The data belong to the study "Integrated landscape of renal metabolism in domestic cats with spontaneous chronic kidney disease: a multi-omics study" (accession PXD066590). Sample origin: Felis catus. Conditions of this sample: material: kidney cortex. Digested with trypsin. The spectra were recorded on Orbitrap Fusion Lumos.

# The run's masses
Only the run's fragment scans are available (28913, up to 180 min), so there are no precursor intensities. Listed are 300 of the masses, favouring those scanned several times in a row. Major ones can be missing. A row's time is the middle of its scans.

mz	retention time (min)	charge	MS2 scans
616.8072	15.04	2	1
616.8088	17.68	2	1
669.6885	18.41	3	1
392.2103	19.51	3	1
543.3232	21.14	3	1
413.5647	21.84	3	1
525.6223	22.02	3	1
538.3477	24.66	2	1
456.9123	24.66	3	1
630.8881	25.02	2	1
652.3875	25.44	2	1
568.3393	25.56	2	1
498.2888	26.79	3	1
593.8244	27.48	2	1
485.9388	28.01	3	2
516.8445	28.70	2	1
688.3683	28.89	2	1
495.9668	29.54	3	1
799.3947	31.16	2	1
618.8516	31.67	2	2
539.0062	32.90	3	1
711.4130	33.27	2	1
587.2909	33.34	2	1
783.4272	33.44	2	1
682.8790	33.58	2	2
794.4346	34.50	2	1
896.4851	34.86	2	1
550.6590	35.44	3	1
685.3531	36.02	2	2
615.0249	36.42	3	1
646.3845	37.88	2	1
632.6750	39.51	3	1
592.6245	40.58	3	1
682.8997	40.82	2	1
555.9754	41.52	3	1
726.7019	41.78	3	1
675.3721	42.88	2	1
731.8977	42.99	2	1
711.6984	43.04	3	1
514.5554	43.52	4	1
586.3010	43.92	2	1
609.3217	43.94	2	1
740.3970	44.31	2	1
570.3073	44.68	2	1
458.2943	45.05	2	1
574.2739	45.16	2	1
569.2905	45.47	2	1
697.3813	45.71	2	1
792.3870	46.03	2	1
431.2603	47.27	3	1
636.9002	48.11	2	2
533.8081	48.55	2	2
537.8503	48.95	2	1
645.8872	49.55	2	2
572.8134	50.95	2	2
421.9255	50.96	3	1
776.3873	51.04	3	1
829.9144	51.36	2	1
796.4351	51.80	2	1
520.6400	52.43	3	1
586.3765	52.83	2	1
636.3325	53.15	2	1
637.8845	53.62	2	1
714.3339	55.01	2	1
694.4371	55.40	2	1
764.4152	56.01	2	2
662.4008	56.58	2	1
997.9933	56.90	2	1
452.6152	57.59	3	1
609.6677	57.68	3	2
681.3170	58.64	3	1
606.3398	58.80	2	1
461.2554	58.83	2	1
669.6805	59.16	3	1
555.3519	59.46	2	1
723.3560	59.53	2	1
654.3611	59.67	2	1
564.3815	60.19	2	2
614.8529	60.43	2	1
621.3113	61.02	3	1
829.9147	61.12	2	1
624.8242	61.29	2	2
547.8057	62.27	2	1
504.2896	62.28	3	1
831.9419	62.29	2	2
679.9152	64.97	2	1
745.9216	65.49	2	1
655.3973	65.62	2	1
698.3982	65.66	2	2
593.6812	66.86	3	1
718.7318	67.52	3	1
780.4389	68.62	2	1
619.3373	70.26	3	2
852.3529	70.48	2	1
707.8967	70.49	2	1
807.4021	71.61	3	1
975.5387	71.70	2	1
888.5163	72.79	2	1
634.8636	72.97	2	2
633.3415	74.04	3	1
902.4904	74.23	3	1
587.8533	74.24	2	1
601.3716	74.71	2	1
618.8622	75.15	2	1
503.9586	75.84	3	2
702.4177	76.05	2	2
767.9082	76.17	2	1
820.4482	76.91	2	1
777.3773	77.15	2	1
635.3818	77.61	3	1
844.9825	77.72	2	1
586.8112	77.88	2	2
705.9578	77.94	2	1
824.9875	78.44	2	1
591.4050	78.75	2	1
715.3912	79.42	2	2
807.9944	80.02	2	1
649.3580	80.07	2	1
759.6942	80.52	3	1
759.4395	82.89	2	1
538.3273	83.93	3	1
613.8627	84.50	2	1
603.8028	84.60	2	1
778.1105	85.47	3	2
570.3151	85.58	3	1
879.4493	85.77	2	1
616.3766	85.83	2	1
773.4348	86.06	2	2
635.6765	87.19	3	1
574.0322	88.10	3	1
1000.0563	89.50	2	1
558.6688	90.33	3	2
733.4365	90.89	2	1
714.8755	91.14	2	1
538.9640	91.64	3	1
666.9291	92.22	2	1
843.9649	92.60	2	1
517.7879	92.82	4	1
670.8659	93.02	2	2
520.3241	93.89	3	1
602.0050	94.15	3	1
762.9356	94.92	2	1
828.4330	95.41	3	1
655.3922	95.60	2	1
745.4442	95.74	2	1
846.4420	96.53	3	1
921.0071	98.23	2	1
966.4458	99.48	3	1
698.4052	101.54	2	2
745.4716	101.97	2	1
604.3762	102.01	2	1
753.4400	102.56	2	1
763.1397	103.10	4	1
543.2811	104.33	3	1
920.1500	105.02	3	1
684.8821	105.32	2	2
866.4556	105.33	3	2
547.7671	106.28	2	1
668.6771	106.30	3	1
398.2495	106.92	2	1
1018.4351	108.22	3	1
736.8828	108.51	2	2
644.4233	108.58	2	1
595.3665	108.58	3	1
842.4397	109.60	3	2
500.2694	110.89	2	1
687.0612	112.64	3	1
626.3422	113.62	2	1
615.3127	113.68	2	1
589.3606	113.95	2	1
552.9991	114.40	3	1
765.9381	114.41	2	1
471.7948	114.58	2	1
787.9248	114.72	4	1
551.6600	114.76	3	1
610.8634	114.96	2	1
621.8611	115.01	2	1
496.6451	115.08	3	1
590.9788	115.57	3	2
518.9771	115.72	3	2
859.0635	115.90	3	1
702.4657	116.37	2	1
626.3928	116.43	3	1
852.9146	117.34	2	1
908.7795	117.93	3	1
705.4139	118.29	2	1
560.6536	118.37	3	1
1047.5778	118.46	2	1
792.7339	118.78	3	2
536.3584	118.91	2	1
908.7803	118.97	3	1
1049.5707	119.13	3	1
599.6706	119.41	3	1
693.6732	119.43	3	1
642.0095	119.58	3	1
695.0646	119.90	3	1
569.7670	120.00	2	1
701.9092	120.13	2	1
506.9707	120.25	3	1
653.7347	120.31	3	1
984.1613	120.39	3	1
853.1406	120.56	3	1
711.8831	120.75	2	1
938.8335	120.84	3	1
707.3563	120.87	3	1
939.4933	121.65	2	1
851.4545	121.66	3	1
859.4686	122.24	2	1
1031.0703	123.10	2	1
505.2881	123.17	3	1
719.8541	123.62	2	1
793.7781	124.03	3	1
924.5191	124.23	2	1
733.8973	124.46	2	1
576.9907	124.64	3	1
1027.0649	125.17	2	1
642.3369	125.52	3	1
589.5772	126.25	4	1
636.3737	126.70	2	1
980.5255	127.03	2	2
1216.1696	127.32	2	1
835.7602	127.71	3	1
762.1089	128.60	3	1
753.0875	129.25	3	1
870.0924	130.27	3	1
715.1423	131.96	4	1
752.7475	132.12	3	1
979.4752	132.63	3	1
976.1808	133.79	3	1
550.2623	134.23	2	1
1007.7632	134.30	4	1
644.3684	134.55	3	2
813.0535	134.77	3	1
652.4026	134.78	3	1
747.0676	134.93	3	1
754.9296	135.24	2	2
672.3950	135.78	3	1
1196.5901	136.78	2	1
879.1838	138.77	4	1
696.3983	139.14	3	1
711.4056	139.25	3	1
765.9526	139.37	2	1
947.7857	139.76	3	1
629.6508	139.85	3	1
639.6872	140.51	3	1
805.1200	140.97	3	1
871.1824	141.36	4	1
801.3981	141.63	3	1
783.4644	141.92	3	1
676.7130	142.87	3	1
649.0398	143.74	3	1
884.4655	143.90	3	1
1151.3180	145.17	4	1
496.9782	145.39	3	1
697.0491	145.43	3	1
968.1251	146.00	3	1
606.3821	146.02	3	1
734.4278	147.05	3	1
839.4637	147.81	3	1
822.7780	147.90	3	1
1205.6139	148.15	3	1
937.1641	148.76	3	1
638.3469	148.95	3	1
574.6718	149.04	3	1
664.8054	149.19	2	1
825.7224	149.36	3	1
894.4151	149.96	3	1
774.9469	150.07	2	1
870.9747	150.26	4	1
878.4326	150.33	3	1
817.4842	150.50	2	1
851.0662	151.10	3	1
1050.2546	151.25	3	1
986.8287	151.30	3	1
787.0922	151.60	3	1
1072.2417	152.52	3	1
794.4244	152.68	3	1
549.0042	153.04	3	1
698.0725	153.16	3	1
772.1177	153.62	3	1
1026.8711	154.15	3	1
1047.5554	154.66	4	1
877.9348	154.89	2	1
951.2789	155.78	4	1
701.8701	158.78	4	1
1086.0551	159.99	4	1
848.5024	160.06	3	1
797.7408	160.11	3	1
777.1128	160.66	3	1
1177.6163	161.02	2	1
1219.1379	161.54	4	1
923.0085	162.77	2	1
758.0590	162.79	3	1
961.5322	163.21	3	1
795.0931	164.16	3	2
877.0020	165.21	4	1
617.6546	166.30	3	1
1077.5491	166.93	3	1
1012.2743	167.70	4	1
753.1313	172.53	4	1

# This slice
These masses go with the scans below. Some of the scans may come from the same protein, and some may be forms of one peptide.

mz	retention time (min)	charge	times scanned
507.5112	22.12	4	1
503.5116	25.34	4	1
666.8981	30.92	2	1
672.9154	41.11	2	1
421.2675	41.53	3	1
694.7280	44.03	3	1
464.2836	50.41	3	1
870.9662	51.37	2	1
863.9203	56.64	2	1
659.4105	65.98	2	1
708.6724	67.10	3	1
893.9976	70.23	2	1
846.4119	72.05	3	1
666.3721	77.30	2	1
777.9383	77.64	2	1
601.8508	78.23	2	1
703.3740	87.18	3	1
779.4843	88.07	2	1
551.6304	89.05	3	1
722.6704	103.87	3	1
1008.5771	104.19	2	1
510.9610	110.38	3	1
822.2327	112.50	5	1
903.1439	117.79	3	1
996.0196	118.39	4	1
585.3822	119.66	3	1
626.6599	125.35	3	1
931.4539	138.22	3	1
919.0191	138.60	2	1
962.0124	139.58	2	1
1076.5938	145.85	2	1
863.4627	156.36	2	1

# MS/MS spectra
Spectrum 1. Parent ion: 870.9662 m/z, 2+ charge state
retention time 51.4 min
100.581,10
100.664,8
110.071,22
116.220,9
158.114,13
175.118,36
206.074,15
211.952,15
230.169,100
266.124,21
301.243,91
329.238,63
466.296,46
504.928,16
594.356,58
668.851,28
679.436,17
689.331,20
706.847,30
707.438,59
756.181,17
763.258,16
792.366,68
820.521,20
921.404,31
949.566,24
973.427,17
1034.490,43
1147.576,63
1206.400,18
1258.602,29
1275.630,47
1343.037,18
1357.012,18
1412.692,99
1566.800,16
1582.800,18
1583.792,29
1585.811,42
Matched peaks: 175.118 is y1 +R | 792.366 is y7 | 921.404 is y8 +E | 1034.490 is y9 +L | 1147.576 is y10 +I | 1275.630 is y11 +Q | 1412.692 is y12 +H | 706.847 is y12(2+) | 329.238 is b1 +[TMT6plex]-V | 466.296 is b2 +H | 594.356 is b3 +Q | 707.438 is b4 +I | 820.521 is b5 +L | 949.566 is b6 +E | 668.851 is b10(2+) | 1566.800 is b12 +VM | 1258.602 is y11-NH3 | 301.243 is a1 | 266.124 is internal HQ | 110.071 is imm H | 230.169 is cleaved tag
Candidate peptides:
1. [TMT6plex]-VHQILEGSNEVMR (99%)
Source protein: Acyl-CoA dehydrogenase family member 8 (ACAD8, A0ABI7XAX1)

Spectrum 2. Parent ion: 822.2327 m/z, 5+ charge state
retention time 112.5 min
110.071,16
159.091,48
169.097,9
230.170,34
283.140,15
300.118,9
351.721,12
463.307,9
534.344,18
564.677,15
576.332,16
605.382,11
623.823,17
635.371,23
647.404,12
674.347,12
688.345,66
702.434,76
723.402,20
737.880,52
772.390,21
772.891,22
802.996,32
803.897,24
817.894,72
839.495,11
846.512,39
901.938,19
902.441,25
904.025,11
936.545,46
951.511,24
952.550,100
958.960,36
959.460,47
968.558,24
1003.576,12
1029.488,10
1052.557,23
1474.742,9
Matched peaks: 463.307 is y2 +SK[TMT6plex] | 534.344 is y3 +A | 605.382 is y4 +A | 702.434 is y5 +P | 351.721 is y5(2+) | 839.495 is y6 +H | 936.545 is y7 +P | 647.404 is y8(2+) +K[TMT6plex] | 802.996 is y11(2+) +PTI | 846.512 is y12(2+) +S | 564.677 is y12(3+) | 904.025 is y13(2+) +D | 952.550 is y14(2+) +P | 635.371 is y14(3+) | 576.332 is b3 +[TMT6plex]-AFQ | 723.402 is b4 +F | 951.511 is b6 +VE | 1052.557 is b7 +T | 623.823 is b9(2+) +HG | 688.345 is b10(2+) +E | 1474.742 is b11 +V | 737.880 is b11(2+) | 817.894 is b12(2+) +C[Carbamidomethyl] | 901.938 is b14(2+) +PA | 958.960 is b15(2+) +N | 169.097 is internal PA | 283.140 is internal PAN | 300.118 is internal PDS | 110.071 is imm H | 159.091 is imm W | 230.170 is cleaved tag | 902.441 is b14(2+) 13C | 959.460 is b15(2+) 13C
Candidate peptides:
1. [TMT6plex]-AFQFVETHGEVC[Carbamidomethyl]PANWTPDSPTIK[TMT6plex]PHPAASK[TMT6plex] (99%)
Source protein: Thioredoxin-dependent peroxide reductase, mitochondrial (PRDX3, A0ABI7WRS3)

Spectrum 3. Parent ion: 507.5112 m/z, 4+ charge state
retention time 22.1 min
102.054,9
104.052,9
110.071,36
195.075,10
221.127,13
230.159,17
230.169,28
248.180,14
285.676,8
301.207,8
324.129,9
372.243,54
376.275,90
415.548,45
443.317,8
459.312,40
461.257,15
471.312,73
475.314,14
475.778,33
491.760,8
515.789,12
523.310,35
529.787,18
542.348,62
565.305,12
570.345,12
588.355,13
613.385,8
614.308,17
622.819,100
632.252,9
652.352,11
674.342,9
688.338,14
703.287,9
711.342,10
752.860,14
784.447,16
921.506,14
Matched peaks: 376.275 is y1 +K[TMT6plex] | 523.310 is y2 +M[Oxidation] | 652.352 is y3 +E | 301.207 is b1 +[TMT6plex]-A | 372.243 is b2 +A | 471.312 is b3 +V | 542.348 is b4 +A | 613.385 is b5 +A | 784.447 is b7 +GN | 921.506 is b8 +H | 461.257 is b8(2+) | 529.787 is b9(2+) +H | 565.305 is b10(2+) +A | 622.819 is b11(2+) +D | 415.548 is b11(3+) | 688.338 is b12(2+) +M | 752.860 is b13(2+) +E | 459.312 is y2-CH4SO | 588.355 is y3-CH4SO | 614.308 is b11-NH3(2+) | 443.317 is a3 | 324.129 is internal HAD | 102.054 is imm E | 104.052 is imm M | 110.071 is imm H | 230.169 is cleaved tag
Candidate peptides:
1. [TMT6plex]-AAVAAGNHHADMEM[Oxidation]K[TMT6plex] (99%)
Source protein: peptidylprolyl isomerase (FKBP4, A0ABI7Z705)

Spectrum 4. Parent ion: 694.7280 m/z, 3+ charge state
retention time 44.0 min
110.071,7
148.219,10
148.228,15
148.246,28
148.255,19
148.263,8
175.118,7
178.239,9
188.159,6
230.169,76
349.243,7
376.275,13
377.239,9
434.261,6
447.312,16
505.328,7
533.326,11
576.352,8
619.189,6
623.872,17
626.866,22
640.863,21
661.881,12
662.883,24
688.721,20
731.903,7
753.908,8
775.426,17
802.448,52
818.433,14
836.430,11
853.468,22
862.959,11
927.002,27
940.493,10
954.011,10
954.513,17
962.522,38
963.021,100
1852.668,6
Matched peaks: 376.275 is y1 +K[TMT6plex] | 447.312 is y2 +A | 576.352 is y3 +E | 802.448 is y5 +PE | 623.872 is y7(2+) +SK[TMT6plex] | 731.903 is y9(2+) +SE | 775.426 is y10(2+) +S | 853.468 is y12(2+) +GV | 377.239 is b1 +[TMT6plex]-F | 434.261 is b2 +G | 533.326 is b3 +V | 836.430 is b6 +SSE | 640.863 is b8(2+) +SK[TMT6plex] | 753.908 is b10(2+) +PE | 818.433 is b11(2+) +E | 349.243 is a1 | 505.328 is a3 | 688.721 is parent-H2O(3+) | 230.169 is cleaved tag
Candidate peptides:
1. [TMT6plex]-FGVSSESK[TMT6plex]PEEAK[TMT6plex] (99%)
Source protein: Nuclear pore complex protein Nup153 (NUP153, A0ABI7YSY5)

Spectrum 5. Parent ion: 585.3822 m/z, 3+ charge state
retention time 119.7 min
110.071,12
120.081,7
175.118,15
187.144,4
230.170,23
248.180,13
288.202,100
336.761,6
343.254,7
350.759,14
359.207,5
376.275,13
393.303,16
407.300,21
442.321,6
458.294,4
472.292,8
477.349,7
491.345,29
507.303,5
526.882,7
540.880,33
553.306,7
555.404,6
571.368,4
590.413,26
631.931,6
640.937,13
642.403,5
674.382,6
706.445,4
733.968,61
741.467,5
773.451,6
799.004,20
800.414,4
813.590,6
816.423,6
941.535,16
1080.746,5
Matched peaks: 175.118 is y1 +R | 288.202 is y2 +L | 674.382 is y6 | 773.451 is y7 +V | 941.535 is y9 +PA | 706.445 is y11(2+) +K[TMT6plex]L | 343.254 is b1 +[TMT6plex]-L | 350.759 is b2(2+) +K[TMT6plex] | 813.590 is b3 +L | 407.300 is b3(2+) | 491.345 is b5(2+) +PA | 1080.746 is b6 +V | 540.880 is b6(2+) | 590.413 is b7(2+) +V | 640.937 is b8(2+) +T | 733.968 is b10(2+) +AD | 631.931 is b8-H2O(2+) | 230.170 is cleaved tag
Candidate peptides:
1. [TMT6plex]-LK[TMT6plex]LPAVVTADLR (99%)
Source protein: Electron transfer flavoprotein subunit beta (Etfb, M3VZA6)

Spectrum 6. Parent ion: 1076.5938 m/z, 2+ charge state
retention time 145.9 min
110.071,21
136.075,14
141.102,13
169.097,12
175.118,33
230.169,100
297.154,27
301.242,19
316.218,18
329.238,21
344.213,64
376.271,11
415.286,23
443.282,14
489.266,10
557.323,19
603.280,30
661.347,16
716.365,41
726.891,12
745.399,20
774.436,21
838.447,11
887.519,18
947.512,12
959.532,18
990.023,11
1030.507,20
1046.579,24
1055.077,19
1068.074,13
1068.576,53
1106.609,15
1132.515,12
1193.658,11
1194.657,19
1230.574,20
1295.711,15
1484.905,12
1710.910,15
Matched peaks: 175.118 is y1 +R | 947.512 is y9 | 1046.579 is y10 +V | 1193.658 is y11 +F | 344.213 is b1 +[TMT6plex]-N | 443.282 is b2 +V | 557.323 is b3 +N | 745.399 is b5 +ST | 959.532 is b7 +LT | 1106.609 is b8 +F | 316.218 is a1 | 415.286 is a2 | 1068.074 is parent-NH3(2+) | 230.169 is cleaved tag
Candidate peptides:
1. [TMT6plex]-NVNSTLTFVTLSGELTAR (90%)
Source protein: Phenazine biosynthesis like protein domain containing (PBLD, A0ABI7ZBV2)

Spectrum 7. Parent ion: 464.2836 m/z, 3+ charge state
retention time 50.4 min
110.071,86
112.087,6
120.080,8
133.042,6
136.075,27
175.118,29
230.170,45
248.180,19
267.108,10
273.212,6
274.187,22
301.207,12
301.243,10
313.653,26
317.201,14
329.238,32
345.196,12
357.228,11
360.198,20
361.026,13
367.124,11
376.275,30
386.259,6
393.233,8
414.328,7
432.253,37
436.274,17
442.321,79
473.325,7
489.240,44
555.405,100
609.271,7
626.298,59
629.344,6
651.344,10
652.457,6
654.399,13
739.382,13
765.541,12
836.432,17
Matched peaks: 175.118 is y1 +R | 360.198 is y3 +AN | 489.240 is y4 +E | 626.298 is y5 +H | 313.653 is y5(2+) | 739.382 is y6 +I | 836.432 is y7 +P | 329.238 is b1 +[TMT6plex]-V | 442.321 is b2 +L | 555.405 is b3 +I | 652.457 is b4 +P | 765.541 is b5 +I | 609.271 is y5-NH3 | 301.243 is a1 | 414.328 is a2 | 267.108 is internal HE | 110.071 is imm H | 112.087 is imm R-NH3 | 230.170 is cleaved tag
Candidate peptides:
1. [TMT6plex]-VLIPIHEANR (99%)
Source protein: Dedicator of cytokinesis 7 (DOCK7, A0ABI8A302)

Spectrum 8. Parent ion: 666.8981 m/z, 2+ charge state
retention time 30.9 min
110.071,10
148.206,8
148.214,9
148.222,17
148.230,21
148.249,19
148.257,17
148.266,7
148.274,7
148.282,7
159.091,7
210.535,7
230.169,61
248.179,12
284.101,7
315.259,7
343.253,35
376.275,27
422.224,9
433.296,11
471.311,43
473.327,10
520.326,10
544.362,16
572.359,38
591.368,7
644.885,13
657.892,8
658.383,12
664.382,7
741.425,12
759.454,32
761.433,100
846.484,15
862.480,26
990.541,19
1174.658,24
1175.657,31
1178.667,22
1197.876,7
Matched peaks: 376.275 is y1 +K[TMT6plex] | 520.326 is y3 +GS | 664.382 is y5 +GS | 761.433 is y6 +P | 862.480 is y7 +T | 990.541 is y8 +Q | 343.253 is b1 +[TMT6plex]-L | 471.311 is b2 +Q | 572.359 is b3 +T | 315.259 is a1 | 544.362 is a3 | 657.892 is parent-H2O(2+) | 658.383 is parent-NH3(2+) | 230.169 is cleaved tag
Candidate peptides:
1. [TMT6plex]-LQTPGSGSK[TMT6plex] (98%)
Source protein: IF rod domain-containing protein (NES, A0ABI7WPZ5)

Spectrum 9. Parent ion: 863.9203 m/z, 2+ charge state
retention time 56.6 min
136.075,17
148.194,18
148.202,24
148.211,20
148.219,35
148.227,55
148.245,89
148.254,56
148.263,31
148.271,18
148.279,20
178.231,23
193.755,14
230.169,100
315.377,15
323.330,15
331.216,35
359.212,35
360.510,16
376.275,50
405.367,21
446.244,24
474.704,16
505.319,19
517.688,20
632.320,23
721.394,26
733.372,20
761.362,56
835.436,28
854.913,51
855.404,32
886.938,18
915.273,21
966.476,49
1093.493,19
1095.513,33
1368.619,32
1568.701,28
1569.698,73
Matched peaks: 376.275 is y1 +K[TMT6plex] | 505.319 is y2 +E | 721.394 is y4 +SE | 835.436 is y5 +N | 966.476 is y6 +M | 1095.513 is y7 +E | 1368.619 is y9 +SW | 359.212 is b1 +[TMT6plex]-E | 446.244 is b2 +S | 632.320 is b3 +W | 761.362 is b4 +E | 1093.493 is b7 +MNS | 331.216 is a1 | 733.372 is a4 | 854.913 is parent-H2O(2+) | 855.404 is parent-NH3(2+) | 230.169 is cleaved tag
Candidate peptides:
1. [TMT6plex]-ESWEMNSEEK[TMT6plex] (99%)
Source protein: peptidylprolyl isomerase (FKBP4, A0ABI7Z705)

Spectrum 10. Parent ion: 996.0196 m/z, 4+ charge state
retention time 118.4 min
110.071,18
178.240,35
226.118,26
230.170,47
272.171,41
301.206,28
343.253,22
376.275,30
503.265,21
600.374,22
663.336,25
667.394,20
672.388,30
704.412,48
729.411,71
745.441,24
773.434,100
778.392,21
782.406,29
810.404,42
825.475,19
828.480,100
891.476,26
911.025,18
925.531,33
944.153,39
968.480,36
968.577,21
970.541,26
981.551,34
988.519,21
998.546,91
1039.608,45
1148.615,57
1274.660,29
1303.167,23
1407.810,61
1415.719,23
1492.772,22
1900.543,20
Matched peaks: 272.171 is y2 +PR | 1039.608 is y7 | 1407.810 is y11 | 704.412 is y11(2+) | 825.475 is y13(2+) +LE | 301.206 is b1 +[TMT6plex]-A | 672.388 is b6 | 773.434 is b7 +T | 998.546 is b9 +PQ | 925.531 is y6-NH3 | 745.441 is a7 | 230.170 is cleaved tag
Candidate peptides:
1. [TMT6plex]-ALGGSGTPQPGPQGPEDAGEEAVLEPASLPK[TMT6plex]PSEPR (60%)
2. none of these (40%)
Source protein: IF rod domain-containing protein (NES, A0ABI7WPZ5), if the peptide is right

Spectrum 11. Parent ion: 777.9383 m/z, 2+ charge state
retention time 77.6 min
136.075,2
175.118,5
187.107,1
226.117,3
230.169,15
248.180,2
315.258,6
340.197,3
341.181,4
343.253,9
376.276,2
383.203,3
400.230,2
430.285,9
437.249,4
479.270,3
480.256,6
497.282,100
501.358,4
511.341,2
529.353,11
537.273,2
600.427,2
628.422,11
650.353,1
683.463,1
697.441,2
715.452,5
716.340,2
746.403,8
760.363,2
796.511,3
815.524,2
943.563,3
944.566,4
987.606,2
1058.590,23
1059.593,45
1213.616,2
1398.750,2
Matched peaks: 175.118 is y1 +R | 400.230 is y3 +PQ | 497.282 is y4 +P | 343.253 is b1 +[TMT6plex]-L | 430.285 is b2 +S | 529.353 is b3 +V | 628.422 is b4 +V | 715.452 is b5 +S | 943.563 is b7 +VE | 1058.590 is b8 +D | 383.203 is y3-NH3 | 479.270 is y4-H2O | 480.256 is y4-NH3 | 511.341 is b3-H2O | 697.441 is b5-H2O | 796.511 is b6-H2O | 315.258 is a1 | 501.358 is a3 | 600.427 is a4 | 187.107 is internal SV | 226.117 is internal PQ | 230.169 is cleaved tag
Candidate peptides:
1. [TMT6plex]-LSVVSVEDPPQR (99%)
Source protein: Electron transfer flavoprotein subunit beta (Etfb, M3VZA6)

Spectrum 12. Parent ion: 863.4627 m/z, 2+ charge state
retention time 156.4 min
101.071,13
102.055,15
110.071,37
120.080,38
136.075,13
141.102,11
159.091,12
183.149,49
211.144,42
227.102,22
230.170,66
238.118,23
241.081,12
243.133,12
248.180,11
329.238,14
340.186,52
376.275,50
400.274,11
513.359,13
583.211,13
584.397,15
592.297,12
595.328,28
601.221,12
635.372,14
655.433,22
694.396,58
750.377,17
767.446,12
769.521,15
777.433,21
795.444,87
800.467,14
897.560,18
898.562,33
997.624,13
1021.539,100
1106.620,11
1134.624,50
Matched peaks: 592.297 is y5 | 595.328 is b3 +[TMT6plex]-YTT | 694.396 is b4 +V | 795.444 is b5 +T | 1021.539 is b7 +PE | 1134.624 is b8 +L | 777.433 is b5-H2O | 767.446 is a5 | 340.186 is internal PEL | 102.055 is imm E | 120.080 is imm F | 136.075 is imm Y | 230.170 is cleaved tag
Candidate peptides:
1. [TMT6plex]-YTTVTPELPIEFS (90%)
Source protein: Transmembrane protein 135 (ANO1, A0ABI7Y8D8)

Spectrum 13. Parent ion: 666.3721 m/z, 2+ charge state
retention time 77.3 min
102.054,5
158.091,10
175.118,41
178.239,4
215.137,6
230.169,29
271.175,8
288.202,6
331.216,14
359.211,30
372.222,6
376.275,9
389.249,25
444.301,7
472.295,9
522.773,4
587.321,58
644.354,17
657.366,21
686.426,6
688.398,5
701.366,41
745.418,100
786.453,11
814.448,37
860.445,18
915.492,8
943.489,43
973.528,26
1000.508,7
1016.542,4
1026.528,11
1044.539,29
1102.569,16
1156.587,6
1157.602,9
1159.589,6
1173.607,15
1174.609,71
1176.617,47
Matched peaks: 175.118 is y1 +R | 288.202 is y2 +L | 389.249 is y3 +T | 688.398 is y6 +GLE | 745.418 is y7 +G | 860.445 is y8 +D | 973.528 is y9 +I | 359.211 is b1 +[TMT6plex]-E | 472.295 is b2 +I | 587.321 is b3 +D | 701.366 is b5 +GG | 814.448 is b6 +L | 943.489 is b7 +E | 1044.539 is b8 +T | 158.091 is y1-NH3 | 271.175 is y2-NH3 | 372.222 is y3-NH3 | 1026.528 is b8-H2O | 331.216 is a1 | 444.301 is a2 | 786.453 is a6 | 915.492 is a7 | 1016.542 is a8 | 657.366 is parent-H2O(2+) | 215.137 is internal TL | 102.054 is imm E | 230.169 is cleaved tag
Candidate peptides:
1. [TMT6plex]-EIDGGLETLR (99%)
Source protein: Electron transfer flavoprotein subunit beta (Etfb, M3VZA6)

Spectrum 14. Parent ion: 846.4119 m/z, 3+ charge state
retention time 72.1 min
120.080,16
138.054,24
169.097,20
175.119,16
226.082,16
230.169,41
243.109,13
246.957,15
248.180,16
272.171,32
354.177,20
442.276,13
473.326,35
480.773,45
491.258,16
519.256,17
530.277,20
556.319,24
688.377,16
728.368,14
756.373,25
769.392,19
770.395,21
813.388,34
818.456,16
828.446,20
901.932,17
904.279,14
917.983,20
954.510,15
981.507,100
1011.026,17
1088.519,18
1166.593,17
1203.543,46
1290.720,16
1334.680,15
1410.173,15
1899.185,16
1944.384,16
Matched peaks: 175.119 is y1 +R | 442.276 is y4 +PGL | 556.319 is y6 +GG | 981.507 is y10 | 491.258 is y10(2+) | 1166.593 is y12 +GQ | 1334.680 is y14 +PA | 530.277 is b4 | 756.373 is b6 +PE | 813.388 is b7 +G | 1088.519 is b9 +FQ | 1203.543 is b10 +D | 354.177 is internal PAGQ | 120.080 is imm F | 230.169 is cleaved tag
Candidate peptides:
1. [TMT6plex]-GEGGPEGFQDPAGQPEQAGGPGLR (90%)
Source protein: IF rod domain-containing protein (NES, A0ABI7WPZ5)

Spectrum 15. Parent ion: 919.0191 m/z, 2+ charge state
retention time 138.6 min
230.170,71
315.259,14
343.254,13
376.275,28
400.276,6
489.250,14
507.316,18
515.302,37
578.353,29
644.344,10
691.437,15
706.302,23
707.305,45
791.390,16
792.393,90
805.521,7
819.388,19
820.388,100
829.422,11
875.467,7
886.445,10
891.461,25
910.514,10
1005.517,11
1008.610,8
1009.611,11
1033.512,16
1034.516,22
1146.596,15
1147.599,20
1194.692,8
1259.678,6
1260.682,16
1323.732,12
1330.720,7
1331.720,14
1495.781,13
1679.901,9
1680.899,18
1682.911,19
Matched peaks: 376.275 is y1 +K[TMT6plex] | 507.316 is y2 +M | 578.353 is y3 +A | 691.437 is y4 +I | 1008.610 is y7 +GFI | 343.254 is b1 +[TMT6plex]-I | 400.276 is b2 +G | 515.302 is b3 +D | 644.344 is b4 +E | 829.422 is b6 +GQ | 886.445 is b7 +G | 1033.512 is b8 +F | 1146.596 is b9 +I | 1259.678 is b10 +I | 1330.720 is b11 +A | 315.259 is a1 | 1005.517 is a8 | 230.170 is cleaved tag | 1147.599 is b9 13C
Candidate peptides:
1. [TMT6plex]-IGDEGQGFIIAMK[TMT6plex] (99%)
Source protein: Acyl-CoA dehydrogenase family member 8 (ACAD8, A0ABI7XAX1)

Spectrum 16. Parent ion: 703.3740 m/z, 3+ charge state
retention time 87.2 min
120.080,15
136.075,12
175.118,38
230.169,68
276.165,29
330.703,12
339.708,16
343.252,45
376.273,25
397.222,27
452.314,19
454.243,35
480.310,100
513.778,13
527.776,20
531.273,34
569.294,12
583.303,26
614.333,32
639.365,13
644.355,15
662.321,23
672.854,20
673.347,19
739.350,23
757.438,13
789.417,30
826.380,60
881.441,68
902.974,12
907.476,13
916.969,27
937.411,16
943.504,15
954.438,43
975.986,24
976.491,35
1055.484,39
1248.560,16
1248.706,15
Matched peaks: 175.118 is y1 +R | 276.165 is y2 +T | 881.441 is y8 | 583.303 is y10(2+) +QR | 789.417 is y14(2+) | 531.273 is b2 +[TMT6plex]-WD | 644.355 is b3 +L | 757.438 is b4 +L | 943.504 is b6 +GE | 614.333 is b8(2+) +QR | 916.969 is b14(2+) | 230.169 is cleaved tag
Candidate peptides:
1. [TMT6plex]-WDLLGEQRPPPQGETR (90%)
Source protein: IF rod domain-containing protein (NES, A0ABI7WPZ5)
Another precursor seems to contribute: [TMT6plex]-LHPTDNFTQSSC[Carbamidomethyl]FGLR [z=3] - 480.310 is b2 | 739.350 is y6 | 826.380 is y7 | 907.476 is b6 | 954.438 is y8 | 1055.484 is y9

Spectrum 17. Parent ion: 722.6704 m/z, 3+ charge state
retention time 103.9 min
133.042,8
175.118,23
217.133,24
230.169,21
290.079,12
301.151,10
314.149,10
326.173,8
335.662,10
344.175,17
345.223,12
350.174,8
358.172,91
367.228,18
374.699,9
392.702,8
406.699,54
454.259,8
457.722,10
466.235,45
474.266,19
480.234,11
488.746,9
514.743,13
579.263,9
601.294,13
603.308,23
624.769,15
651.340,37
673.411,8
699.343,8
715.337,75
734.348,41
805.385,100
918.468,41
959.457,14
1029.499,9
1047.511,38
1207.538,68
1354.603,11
Matched peaks: 175.118 is y1 +R | 345.223 is y3 +AV | 474.266 is y4 +E | 603.308 is y5 +E | 734.348 is y6 +M | 805.385 is y7 +A | 918.468 is y8 +I | 1047.511 is y9 +E | 1207.538 is y10 +C[Carbamidomethyl] | 1354.603 is y11 +F | 367.228 is b1 +[TMT6plex]-H | 454.259 is b2 +S | 601.294 is b3 +M[Oxidation] | 301.151 is b3(2+) | 715.337 is b4 +N | 358.172 is b4(2+) | 406.699 is b5(2+) +P | 959.457 is b6 +F | 480.234 is b6(2+) | 624.769 is b8(2+) +C[Carbamidomethyl]E | 1029.499 is y9-H2O | 651.340 is b4-CH4SO | 290.079 is internal C[Carbamidomethyl]E | 133.042 is imm C(cam) | 230.169 is cleaved tag
Candidate peptides:
1. [TMT6plex]-HSM[Oxidation]NPFC[Carbamidomethyl]EIAMEEAVR (99%)
Source protein: Electron transfer flavoprotein subunit beta (Etfb, M3VZA6)

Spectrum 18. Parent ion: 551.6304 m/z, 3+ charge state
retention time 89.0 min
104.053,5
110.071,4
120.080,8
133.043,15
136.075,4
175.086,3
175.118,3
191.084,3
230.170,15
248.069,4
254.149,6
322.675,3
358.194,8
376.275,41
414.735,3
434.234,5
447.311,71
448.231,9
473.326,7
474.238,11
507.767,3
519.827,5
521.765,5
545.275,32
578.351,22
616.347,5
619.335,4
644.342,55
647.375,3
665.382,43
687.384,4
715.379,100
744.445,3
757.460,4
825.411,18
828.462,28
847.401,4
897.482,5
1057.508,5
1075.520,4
Matched peaks: 376.275 is y1 +K[TMT6plex] | 447.311 is y2 +A | 578.351 is y3 +M | 665.382 is y4 +S | 825.411 is y5 +C[Carbamidomethyl] | 474.238 is b2 +[TMT6plex]-ED | 545.275 is b3 +A | 644.342 is b4 +V | 715.379 is b5 +A | 828.462 is b6 +L | 1075.520 is b8 +C[Carbamidomethyl]S | 647.375 is y4-H2O | 1057.508 is b8-H2O | 616.347 is a4 | 687.384 is a5 | 248.069 is internal C[Carbamidomethyl]S | 104.053 is imm M | 133.043 is imm C(cam) | 230.170 is cleaved tag
Candidate peptides:
1. [TMT6plex]-EDAVALC[Carbamidomethyl]SMAK[TMT6plex] (99%)
Source protein: Acyl-CoA dehydrogenase family member 8 (ACAD8, A0ABI7XAX1)

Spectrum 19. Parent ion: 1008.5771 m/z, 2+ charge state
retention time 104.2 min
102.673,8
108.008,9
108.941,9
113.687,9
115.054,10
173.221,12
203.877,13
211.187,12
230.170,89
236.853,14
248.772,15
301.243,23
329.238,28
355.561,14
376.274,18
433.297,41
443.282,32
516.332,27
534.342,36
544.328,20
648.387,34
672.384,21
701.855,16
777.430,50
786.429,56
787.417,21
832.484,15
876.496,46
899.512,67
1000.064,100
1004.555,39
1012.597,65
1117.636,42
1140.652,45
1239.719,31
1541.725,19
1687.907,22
Matched peaks: 376.274 is y1 +K[TMT6plex] | 433.297 is y2 +G | 534.342 is y3 +T | 648.387 is y4 +N | 777.430 is y5 +E | 876.496 is y6 +V | 1004.555 is y7 +Q | 1117.636 is y8 +L | 1687.907 is y13 | 329.238 is b1 +[TMT6plex]-V | 443.282 is b2 +N | 544.328 is b3 +T | 672.384 is b4 +Q | 786.429 is b5 +N | 899.512 is b6 +L | 1012.597 is b7 +L | 1140.652 is b8 +Q | 1239.719 is b9 +V | 301.243 is a1 | 516.332 is a3 | 1000.064 is parent-NH3(2+) | 230.170 is cleaved tag
Candidate peptides:
1. [TMT6plex]-VNTQNLLQVENTGK[TMT6plex] (99%)
Source protein: Phenazine biosynthesis like protein domain containing (PBLD, A0ABI7ZBV2)

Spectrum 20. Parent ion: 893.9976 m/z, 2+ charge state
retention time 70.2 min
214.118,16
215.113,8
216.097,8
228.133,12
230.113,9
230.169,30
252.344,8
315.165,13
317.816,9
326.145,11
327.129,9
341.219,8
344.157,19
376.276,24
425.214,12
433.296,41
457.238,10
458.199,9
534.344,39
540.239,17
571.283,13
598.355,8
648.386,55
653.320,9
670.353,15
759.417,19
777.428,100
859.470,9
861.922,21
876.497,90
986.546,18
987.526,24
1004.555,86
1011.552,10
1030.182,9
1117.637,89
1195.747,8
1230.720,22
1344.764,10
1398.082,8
Against scan 19, this peptide measures about 229.16 Da lighter. Shared peaks include that scan's y1, y2, y3, y4, y5, y6, y7 and y8. Moved by the same mass: that scan's b2 to 214.118, b3 to 315.165, b6 to 670.353.
Matched peaks: 376.276 is y1 +K[TMT6plex] | 433.296 is y2 +G | 534.344 is y3 +T | 648.386 is y4 +N | 777.428 is y5 +E | 876.497 is y6 +V | 1004.555 is y7 +Q | 1117.637 is y8 +L | 1230.720 is y9 +L | 1344.764 is y10 +N | 214.118 is b2 +VN | 315.165 is b3 +T | 670.353 is b6 +QNL | 759.417 is y5-H2O | 859.470 is y6-NH3 | 986.546 is y7-H2O | 987.526 is y7-NH3 | 425.214 is b4-H2O | 540.239 is b5-NH3 | 653.320 is b6-NH3 | 216.097 is internal NT | 228.133 is internal NL | 230.113 is internal TQ | 326.145 is internal NTQ-H2O | 341.219 is internal NLL | 344.157 is internal NTQ | 457.238 is internal TQNL | 458.199 is internal NTQN | 230.169 is cleaved tag
Candidate peptides:
1. VNTQNLLQVENTGK[TMT6plex] (99%)
Source protein: Phenazine biosynthesis like protein domain containing (PBLD, A0ABI7ZBV2)

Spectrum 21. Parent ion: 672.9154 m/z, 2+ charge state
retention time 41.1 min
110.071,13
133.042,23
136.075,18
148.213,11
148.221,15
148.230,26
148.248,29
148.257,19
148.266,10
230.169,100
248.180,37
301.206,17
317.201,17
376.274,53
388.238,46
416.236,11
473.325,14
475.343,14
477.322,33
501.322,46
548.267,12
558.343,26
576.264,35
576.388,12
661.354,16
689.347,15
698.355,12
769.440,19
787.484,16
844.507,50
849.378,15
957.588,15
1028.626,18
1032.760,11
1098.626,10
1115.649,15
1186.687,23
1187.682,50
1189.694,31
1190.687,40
Matched peaks: 376.274 is y1 +K[TMT6plex] | 477.322 is y2 +T | 576.388 is y3 +V | 787.484 is y5 +PN | 844.507 is y6 +G | 957.588 is y7 +L | 1028.626 is y8 +A | 317.201 is b1 +[TMT6plex]-S | 388.238 is b2 +A | 501.322 is b3 +L | 558.343 is b4 +G | 769.440 is b6 +PN | 473.325 is a3 | 230.169 is cleaved tag
Candidate peptides:
1. [TMT6plex]-SALGPNVTK[TMT6plex] (99%)
Source protein: Zinc finger CCCH domain-containing protein 15 (ZC3H15, A0ABI7YJN7)

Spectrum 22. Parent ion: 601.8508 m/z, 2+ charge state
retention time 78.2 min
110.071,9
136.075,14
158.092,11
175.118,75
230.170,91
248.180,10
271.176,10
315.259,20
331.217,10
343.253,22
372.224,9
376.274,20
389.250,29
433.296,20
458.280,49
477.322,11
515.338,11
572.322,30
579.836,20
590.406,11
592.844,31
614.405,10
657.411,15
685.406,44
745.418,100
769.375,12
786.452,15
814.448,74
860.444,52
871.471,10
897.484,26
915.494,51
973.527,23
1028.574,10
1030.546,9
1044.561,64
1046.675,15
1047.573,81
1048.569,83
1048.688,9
Compared with scan 13, the neutral mass is about 129.04 Da lighter. Recurring here: that scan's y1, y3, y7 and y8. Shifted by that mass: scan 13's b2 to 343.253 (b1 here), b3 to 458.280 (b2 here), b5 to 572.322 (b4 here), b6 to 685.406 (b5 here), b7 to 814.448 (b6 here).
Matched peaks: 175.118 is y1 +R | 389.250 is y3 +TL | 745.418 is y7 | 860.444 is y8 +D | 343.253 is b1 +[TMT6plex]-I | 458.280 is b2 +D | 572.322 is b4 +GG | 685.406 is b5 +L | 814.448 is b6 +E | 915.494 is b7 +T | 1028.574 is b8 +L | 158.092 is y1-NH3 | 271.176 is y2-NH3 | 372.224 is y3-NH3 | 897.484 is b7-H2O | 315.259 is a1 | 657.411 is a5 | 786.452 is a6 | 592.844 is parent-H2O(2+) | 230.170 is cleaved tag
Candidate peptides:
1. [TMT6plex]-IDGGLETLR (99%)
Source protein: Electron transfer flavoprotein subunit beta (Etfb, M3VZA6)

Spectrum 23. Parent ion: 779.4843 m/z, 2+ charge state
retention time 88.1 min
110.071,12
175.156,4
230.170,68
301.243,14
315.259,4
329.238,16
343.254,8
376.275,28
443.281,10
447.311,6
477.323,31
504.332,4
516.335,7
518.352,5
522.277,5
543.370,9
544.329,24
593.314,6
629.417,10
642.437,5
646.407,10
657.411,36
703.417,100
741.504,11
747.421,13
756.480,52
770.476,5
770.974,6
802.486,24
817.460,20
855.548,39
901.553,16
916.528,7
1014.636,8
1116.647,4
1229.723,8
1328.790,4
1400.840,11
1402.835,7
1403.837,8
Matched peaks: 376.275 is y1 +K[TMT6plex] | 477.323 is y2 +T | 703.417 is y4 +PE | 802.486 is y5 +V | 901.553 is y6 +V | 1014.636 is y7 +I | 1229.723 is y9 +NT | 329.238 is b1 +[TMT6plex]-V | 443.281 is b2 +N | 544.329 is b3 +T | 657.411 is b4 +I | 756.480 is b5 +V | 855.548 is b6 +V | 301.243 is a1 | 516.335 is a3 | 629.417 is a4 | 770.476 is parent-H2O(2+) | 770.974 is parent-NH3(2+) | 230.170 is cleaved tag
Candidate peptides:
1. [TMT6plex]-VNTIVVPETK[TMT6plex] (99%)
Source protein: Cadherin domain-containing protein (CDHR5, A0ABI7W6L3)

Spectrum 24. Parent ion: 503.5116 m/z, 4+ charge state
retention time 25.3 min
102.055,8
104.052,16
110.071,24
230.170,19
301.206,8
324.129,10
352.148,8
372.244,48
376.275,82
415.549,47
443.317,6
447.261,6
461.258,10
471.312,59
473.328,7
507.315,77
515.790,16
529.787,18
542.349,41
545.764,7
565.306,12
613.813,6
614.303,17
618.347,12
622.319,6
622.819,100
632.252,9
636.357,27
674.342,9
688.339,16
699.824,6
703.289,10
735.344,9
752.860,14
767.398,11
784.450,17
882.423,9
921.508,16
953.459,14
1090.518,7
Relative to scan 3, this peptide measures about 16.00 Da lighter. Shared peaks include scan 3's b8(2+), b9(2+), b10(2+), b11(2+), b11(3+), b12(2+), b13(2+) and y1. Shifted by that mass: scan 3's y2 to 507.315, y3 to 636.357.
Matched peaks: 376.275 is y1 +K[TMT6plex] | 507.315 is y2 +M | 636.357 is y3 +E | 767.398 is y4 +M | 882.423 is y5 +D | 953.459 is y6 +A | 1090.518 is y7 +H | 545.764 is y7(2+) | 699.824 is y10(2+) +GNH | 735.344 is y11(2+) +A | 301.206 is b1 +[TMT6plex]-A | 372.244 is b2 +A | 471.312 is b3 +V | 542.349 is b4 +A | 784.450 is b7 +AGN | 921.508 is b8 +H | 461.258 is b8(2+) | 529.787 is b9(2+) +H | 565.306 is b10(2+) +A | 622.819 is b11(2+) +D | 415.549 is b11(3+) | 688.339 is b12(2+) +M | 752.860 is b13(2+) +E | 618.347 is y3-H2O | 613.813 is b11-H2O(2+) | 443.317 is a3 | 324.129 is internal HAD | 102.055 is imm E | 104.052 is imm M | 110.071 is imm H | 230.170 is cleaved tag
Candidate peptides:
1. [TMT6plex]-AAVAAGNHHADMEMK[TMT6plex] (99%)
Source protein: peptidylprolyl isomerase (FKBP4, A0ABI7Z705)

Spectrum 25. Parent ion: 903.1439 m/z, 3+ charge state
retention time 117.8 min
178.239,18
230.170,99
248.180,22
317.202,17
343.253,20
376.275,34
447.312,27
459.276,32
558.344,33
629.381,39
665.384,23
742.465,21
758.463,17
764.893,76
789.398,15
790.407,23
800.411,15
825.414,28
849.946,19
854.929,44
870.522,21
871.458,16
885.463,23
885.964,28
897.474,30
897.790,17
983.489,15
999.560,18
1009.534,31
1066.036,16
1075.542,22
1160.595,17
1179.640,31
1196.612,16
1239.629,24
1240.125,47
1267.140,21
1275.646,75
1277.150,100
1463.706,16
Relative to scan 18, the neutral mass is about 1054.54 Da heavier. Recurring here: scan 18's y1, y2, y4 and y5.
Matched peaks: 376.275 is y1 +K[TMT6plex] | 447.312 is y2 +A | 665.384 is y4 +SM | 825.414 is y5 +C[Carbamidomethyl] | 1009.534 is y7 +AL | 1179.640 is y9 +AV | 790.407 is y12(2+) +RED | 854.929 is y13(2+) +E | 983.489 is y15(2+) +QE | 1075.542 is y17(2+) +AL | 1160.595 is y19(2+) +AV | 317.202 is b1 +[TMT6plex]-S | 459.276 is b3 +AA | 558.344 is b4 +V | 629.381 is b5 +A | 742.465 is b6 +L | 870.522 is b7 +Q | 999.560 is b8 +E | 764.893 is b12(2+) | 800.411 is b13(2+) +A | 849.946 is b14(2+) +V | 885.463 is b15(2+) +A | 897.474 is parent-NH3(3+) | 230.170 is cleaved tag | 885.964 is b15(2+) 13C
Candidate peptides:
1. [TMT6plex]-SAAVALQEEREDAVALC[Carbamidomethyl]SMAK[TMT6plex] (99%)
Source protein: Acyl-CoA dehydrogenase family member 8 (ACAD8, A0ABI7XAX1)

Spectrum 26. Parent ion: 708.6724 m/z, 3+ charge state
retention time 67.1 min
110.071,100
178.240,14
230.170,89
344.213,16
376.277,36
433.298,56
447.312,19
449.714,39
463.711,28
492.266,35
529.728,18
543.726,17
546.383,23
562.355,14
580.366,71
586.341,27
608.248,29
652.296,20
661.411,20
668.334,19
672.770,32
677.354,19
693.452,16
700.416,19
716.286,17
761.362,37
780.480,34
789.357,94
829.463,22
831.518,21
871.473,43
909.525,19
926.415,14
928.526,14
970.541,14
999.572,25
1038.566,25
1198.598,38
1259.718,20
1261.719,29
Matched peaks: 376.277 is y1 +K[TMT6plex] | 433.298 is y2 +G | 580.366 is y3 +F | 693.452 is y4 +L | 780.480 is y5 +S | 909.525 is y6 +E | 1038.566 is y7 +E | 1198.598 is y8 +C[Carbamidomethyl] | 668.334 is y9(2+) +H | 492.266 is b2 +[TMT6plex]-FD | 652.296 is b3 +C[Carbamidomethyl] | 789.357 is b4 +H | 926.415 is b5 +H | 463.711 is b5(2+) | 543.726 is b6(2+) +C[Carbamidomethyl] | 608.248 is b7(2+) +E | 672.770 is b8(2+) +E | 716.286 is b9(2+) +S | 562.355 is y3-H2O | 761.362 is a4 | 110.071 is imm H | 230.170 is cleaved tag
Candidate peptides:
1. [TMT6plex]-FDC[Carbamidomethyl]HHC[Carbamidomethyl]EESLFGK[TMT6plex] (99%)
Source protein: LIM zinc-binding domain-containing protein (FHL2, A0ABI7W450)

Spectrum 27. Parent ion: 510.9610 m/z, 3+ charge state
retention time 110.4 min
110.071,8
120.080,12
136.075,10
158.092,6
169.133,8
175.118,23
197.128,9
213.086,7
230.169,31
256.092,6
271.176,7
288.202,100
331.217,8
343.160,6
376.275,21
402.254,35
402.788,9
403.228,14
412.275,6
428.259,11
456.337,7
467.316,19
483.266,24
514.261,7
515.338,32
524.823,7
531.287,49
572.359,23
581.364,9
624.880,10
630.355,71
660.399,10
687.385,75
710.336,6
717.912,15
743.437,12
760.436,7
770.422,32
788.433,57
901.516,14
Matched peaks: 175.118 is y1 +R | 288.202 is y2 +I | 403.228 is y3 +D | 531.287 is y4 +Q | 630.355 is y5 +V | 743.437 is y6 +L | 331.217 is b1 +[TMT6plex]-T | 402.254 is b2 +A | 515.338 is b3 +I | 572.359 is b4 +G | 687.385 is b5 +D | 788.433 is b6 +T | 901.516 is b7 +L | 158.092 is y1-NH3 | 271.176 is y2-NH3 | 514.261 is y4-NH3 | 770.422 is b6-H2O | 760.436 is a6 | 343.160 is internal VQD | 230.169 is cleaved tag
Candidate peptides:
1. [TMT6plex]-TAIGDTLVQDIR (99%)
Source protein: Phenazine biosynthesis like protein domain containing (PBLD, A0ABI7ZBV2)

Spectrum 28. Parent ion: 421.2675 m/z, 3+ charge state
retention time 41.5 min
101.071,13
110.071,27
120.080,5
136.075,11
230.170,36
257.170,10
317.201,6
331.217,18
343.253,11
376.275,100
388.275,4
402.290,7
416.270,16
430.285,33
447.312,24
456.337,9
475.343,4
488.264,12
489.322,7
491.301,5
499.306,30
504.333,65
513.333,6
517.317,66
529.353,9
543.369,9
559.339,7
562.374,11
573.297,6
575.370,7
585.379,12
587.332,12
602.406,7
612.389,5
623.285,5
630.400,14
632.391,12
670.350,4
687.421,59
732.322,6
Matched peaks: 376.275 is y1 +K[TMT6plex] | 447.312 is y2 +A | 504.333 is y3 +G | 575.370 is y4 +A | 632.391 is y5 +G | 331.217 is b1 +[TMT6plex]-T | 430.285 is b2 +V | 517.317 is b3 +S | 630.400 is b4 +L | 687.421 is b5 +G | 499.306 is b3-H2O | 612.389 is b4-H2O | 402.290 is a2 | 489.322 is a3 | 602.406 is a4 | 230.170 is cleaved tag
Candidate peptides:
1. [TMT6plex]-TVSLGAGAK[TMT6plex] (99%)
Source protein: Nucleophosmin (NPM1, A0ABI7YEU4)

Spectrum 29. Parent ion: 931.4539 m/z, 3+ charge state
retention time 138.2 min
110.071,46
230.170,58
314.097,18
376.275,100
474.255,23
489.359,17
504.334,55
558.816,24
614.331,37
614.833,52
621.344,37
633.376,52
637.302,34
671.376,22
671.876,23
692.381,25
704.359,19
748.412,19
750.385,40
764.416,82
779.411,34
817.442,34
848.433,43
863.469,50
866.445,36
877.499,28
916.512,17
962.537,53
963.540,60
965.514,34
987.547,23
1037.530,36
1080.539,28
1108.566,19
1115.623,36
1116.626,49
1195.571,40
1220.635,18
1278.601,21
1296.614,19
Matched peaks: 376.275 is y1 +K[TMT6plex] | 504.334 is y2 +Q | 633.376 is y3 +E | 764.416 is y4 +M | 877.499 is y5 +I | 1037.530 is y6 +C[Carbamidomethyl] | 1108.566 is y7 +A | 621.344 is b3 +[TMT6plex]-YLD | 692.381 is b4 +A | 779.411 is b5 +S | 866.445 is b6 +S | 965.514 is b7 +V | 1080.539 is b8 +D | 1195.571 is b9 +D | 1296.614 is b10 +T | 848.433 is b6-H2O | 1278.601 is b10-H2O | 230.170 is cleaved tag
Candidate peptides:
1. [TMT6plex]-YLDASSVDDTVDSSAC[Carbamidomethyl]IMEQK[TMT6plex] (99%)
Source protein: Cordon-bleu ubiquitin-like domain-containing protein (COBLL1, A0ABI7ZK83)
Another precursor seems to contribute: [TMT6plex]-EYDLIVHQLATYPDVNNSIK[TMT6plex] [z=3] - 489.359 is y2 | 637.302 is b3 | 750.385 is b4 | 863.469 is b5 | 962.537 is b6 | 1115.623 is y8

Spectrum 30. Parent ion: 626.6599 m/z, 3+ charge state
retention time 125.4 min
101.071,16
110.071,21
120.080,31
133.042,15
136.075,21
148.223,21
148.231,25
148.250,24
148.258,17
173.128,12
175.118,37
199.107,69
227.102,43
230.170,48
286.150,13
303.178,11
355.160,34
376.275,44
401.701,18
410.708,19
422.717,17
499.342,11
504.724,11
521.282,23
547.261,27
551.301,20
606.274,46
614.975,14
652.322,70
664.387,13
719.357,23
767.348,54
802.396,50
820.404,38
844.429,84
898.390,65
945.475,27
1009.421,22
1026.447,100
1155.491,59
Matched peaks: 175.118 is y1 +R | 547.261 is y4 +WGE | 844.429 is y7 +PTV | 422.717 is y7(2+) | 945.475 is y8 +T | 606.274 is b3 +[TMT6plex]-DTC[Carbamidomethyl] | 719.357 is b4 +L | 820.404 is b5 +T | 286.150 is y2-H2O | 802.396 is b5-H2O | 133.042 is imm C(cam) | 230.170 is cleaved tag
Candidate peptides:
1. [TMT6plex]-DTC[Carbamidomethyl]LTITPTVWGER (99%)
Source protein: Carbohydrate kinase FGGY N-terminal domain-containing protein (A0ABI7ZVS4)

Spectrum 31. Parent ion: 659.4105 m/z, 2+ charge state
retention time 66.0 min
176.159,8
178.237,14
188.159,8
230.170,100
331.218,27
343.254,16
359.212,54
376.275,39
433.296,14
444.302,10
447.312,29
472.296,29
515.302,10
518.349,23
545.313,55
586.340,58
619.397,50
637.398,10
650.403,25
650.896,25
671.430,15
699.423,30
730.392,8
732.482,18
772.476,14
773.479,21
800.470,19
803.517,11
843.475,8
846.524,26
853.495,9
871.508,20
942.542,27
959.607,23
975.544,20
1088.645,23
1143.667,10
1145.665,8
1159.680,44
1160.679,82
Matched peaks: 376.275 is y1 +K[TMT6plex] | 447.312 is y2 +A | 518.349 is y3 +A | 619.397 is y4 +T | 732.482 is y5 +I | 846.524 is y6 +N | 959.607 is y7 +L | 359.212 is b1 +[TMT6plex]-E | 472.296 is b2 +L | 586.340 is b3 +N | 699.423 is b4 +I | 800.470 is b5 +T | 871.508 is b6 +A | 942.542 is b7 +A | 853.495 is b6-H2O | 331.218 is a1 | 444.302 is a2 | 671.430 is a4 | 772.476 is a5 | 650.403 is parent-H2O(2+) | 650.896 is parent-NH3(2+) | 230.170 is cleaved tag
Candidate peptides:
1. [TMT6plex]-ELNITAAK[TMT6plex] (99%)
Source protein: Small ribosomal subunit protein eS7 (RPS7, Q5RT64)

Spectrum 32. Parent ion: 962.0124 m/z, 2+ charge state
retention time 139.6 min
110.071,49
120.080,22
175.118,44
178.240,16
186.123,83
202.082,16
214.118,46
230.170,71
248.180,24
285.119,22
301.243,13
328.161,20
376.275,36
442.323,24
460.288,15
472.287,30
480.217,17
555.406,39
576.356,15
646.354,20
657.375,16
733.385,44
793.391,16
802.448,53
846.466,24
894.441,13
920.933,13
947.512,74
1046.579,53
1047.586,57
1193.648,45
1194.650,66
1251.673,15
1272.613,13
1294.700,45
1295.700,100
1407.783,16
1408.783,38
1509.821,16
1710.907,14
Compared with scan 6, the neutral mass is about 229.16 Da lighter. Shared peaks include that scan's y1, y9, y10 and y11. Shifted by that mass: scan 6's b2 to 214.118, b3 to 328.161.
Matched peaks: 175.118 is y1 +R | 460.288 is y4 +LTA | 646.354 is y6 +GE | 733.385 is y7 +S | 846.466 is y8 +L | 947.512 is y9 +T | 1046.579 is y10 +V | 1193.648 is y11 +F | 1294.700 is y12 +T | 1407.783 is y13 +L | 214.118 is b2 +NV | 328.161 is b3 +N | 186.123 is a2 | 202.082 is internal NS | 120.080 is imm F | 1047.586 is y10 13C | 1194.650 is y11 13C
Candidate peptides:
1. NVNSTLTFVTLSGELTAR (99%)
Source protein: Phenazine biosynthesis like protein domain containing (PBLD, A0ABI7ZBV2)

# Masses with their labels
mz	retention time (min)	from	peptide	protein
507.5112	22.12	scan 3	[TMT6plex]-AAVAAGNHHADMEM[Oxidation]K[TMT6plex]	FKBP4
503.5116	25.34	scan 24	[TMT6plex]-AAVAAGNHHADMEMK[TMT6plex]	FKBP4
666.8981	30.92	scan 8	[TMT6plex]-LQTPGSGSK[TMT6plex]	NES
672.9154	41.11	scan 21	[TMT6plex]-SALGPNVTK[TMT6plex]	ZC3H15
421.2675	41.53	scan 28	[TMT6plex]-TVSLGAGAK[TMT6plex]	NPM1
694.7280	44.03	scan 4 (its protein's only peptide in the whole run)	[TMT6plex]-FGVSSESK[TMT6plex]PEEAK[TMT6plex]	NUP153 (rests on one peptide)
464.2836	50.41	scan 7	[TMT6plex]-VLIPIHEANR	DOCK7
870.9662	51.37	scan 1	[TMT6plex]-VHQILEGSNEVMR	ACAD8
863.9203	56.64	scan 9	[TMT6plex]-ESWEMNSEEK[TMT6plex]	FKBP4
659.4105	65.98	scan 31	[TMT6plex]-ELNITAAK[TMT6plex]	RPS7
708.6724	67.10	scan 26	[TMT6plex]-FDC[Carbamidomethyl]HHC[Carbamidomethyl]EESLFGK[TMT6plex]	FHL2
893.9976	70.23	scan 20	VNTQNLLQVENTGK[TMT6plex]	PBLD
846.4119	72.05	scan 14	[TMT6plex]-GEGGPEGFQDPAGQPEQAGGPGLR	NES
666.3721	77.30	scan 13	[TMT6plex]-EIDGGLETLR	Etfb
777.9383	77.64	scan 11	[TMT6plex]-LSVVSVEDPPQR	Etfb
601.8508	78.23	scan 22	[TMT6plex]-IDGGLETLR	Etfb
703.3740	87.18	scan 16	[TMT6plex]-WDLLGEQRPPPQGETR	NES
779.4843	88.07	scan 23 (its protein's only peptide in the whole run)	[TMT6plex]-VNTIVVPETK[TMT6plex]	CDHR5 (rests on one peptide)
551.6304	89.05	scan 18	[TMT6plex]-EDAVALC[Carbamidomethyl]SMAK[TMT6plex]	ACAD8
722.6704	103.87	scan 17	[TMT6plex]-HSM[Oxidation]NPFC[Carbamidomethyl]EIAMEEAVR	Etfb
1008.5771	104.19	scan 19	[TMT6plex]-VNTQNLLQVENTGK[TMT6plex]	PBLD
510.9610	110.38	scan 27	[TMT6plex]-TAIGDTLVQDIR	PBLD
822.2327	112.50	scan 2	[TMT6plex]-AFQFVETHGEVC[Carbamidomethyl]PANWTPDSPTIK[TMT6plex]PHPAASK[TMT6plex]	PRDX3
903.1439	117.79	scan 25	[TMT6plex]-SAAVALQEEREDAVALC[Carbamidomethyl]SMAK[TMT6plex]	ACAD8
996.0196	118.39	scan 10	[TMT6plex]-ALGGSGTPQPGPQGPEDAGEEAVLEPASLPK[TMT6plex]PSEPR (uncertain)	NES, if the peptide is right
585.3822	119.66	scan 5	[TMT6plex]-LK[TMT6plex]LPAVVTADLR	Etfb
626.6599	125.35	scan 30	[TMT6plex]-DTC[Carbamidomethyl]LTITPTVWGER	Carbohydrate kinase FGGY N-terminal domain-containing protein (A0ABI7ZVS4)
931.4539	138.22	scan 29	[TMT6plex]-YLDASSVDDTVDSSAC[Carbamidomethyl]IMEQK[TMT6plex]	COBLL1
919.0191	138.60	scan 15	[TMT6plex]-IGDEGQGFIIAMK[TMT6plex]	ACAD8
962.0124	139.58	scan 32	NVNSTLTFVTLSGELTAR	PBLD
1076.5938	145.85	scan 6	[TMT6plex]-NVNSTLTFVTLSGELTAR	PBLD
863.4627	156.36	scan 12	[TMT6plex]-YTTVTPELPIEFS	ANO1

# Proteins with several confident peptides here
- Scans 1, 15, 18 and 25: 4 peptides of Acyl-CoA dehydrogenase family member 8 (ACAD8, A0ABI7XAX1). These scans cover residues 259-271, 335-355 and 393-405 of its 415 residues.
- Scans 3, 9 and 24: 2 peptides of peptidylprolyl isomerase (FKBP4, A0ABI7Z705). These scans cover residues 257-266 and 427-441 of its 464 residues.
- Scans 5, 11, 13, 17 and 22: 5 peptides of Electron transfer flavoprotein subunit beta (Etfb, M3VZA6). These scans cover residues 36-51, 165-186 and 222-233 of its 255 residues.
- Scans 6, 19, 20, 27 and 32: 3 peptides of Phenazine biosynthesis like protein domain containing (PBLD, A0ABI7ZBV2). These scans cover residues 96-113, 142-153 and 179-192 of its 288 residues.
- Scans 8, 14 and 16: 3 peptides of IF rod domain-containing protein (NES, A0ABI7WPZ5). These scans cover residues 312-320, 1042-1065 and 1313-1328 of its 1628 residues. Scan 10 may belong here too.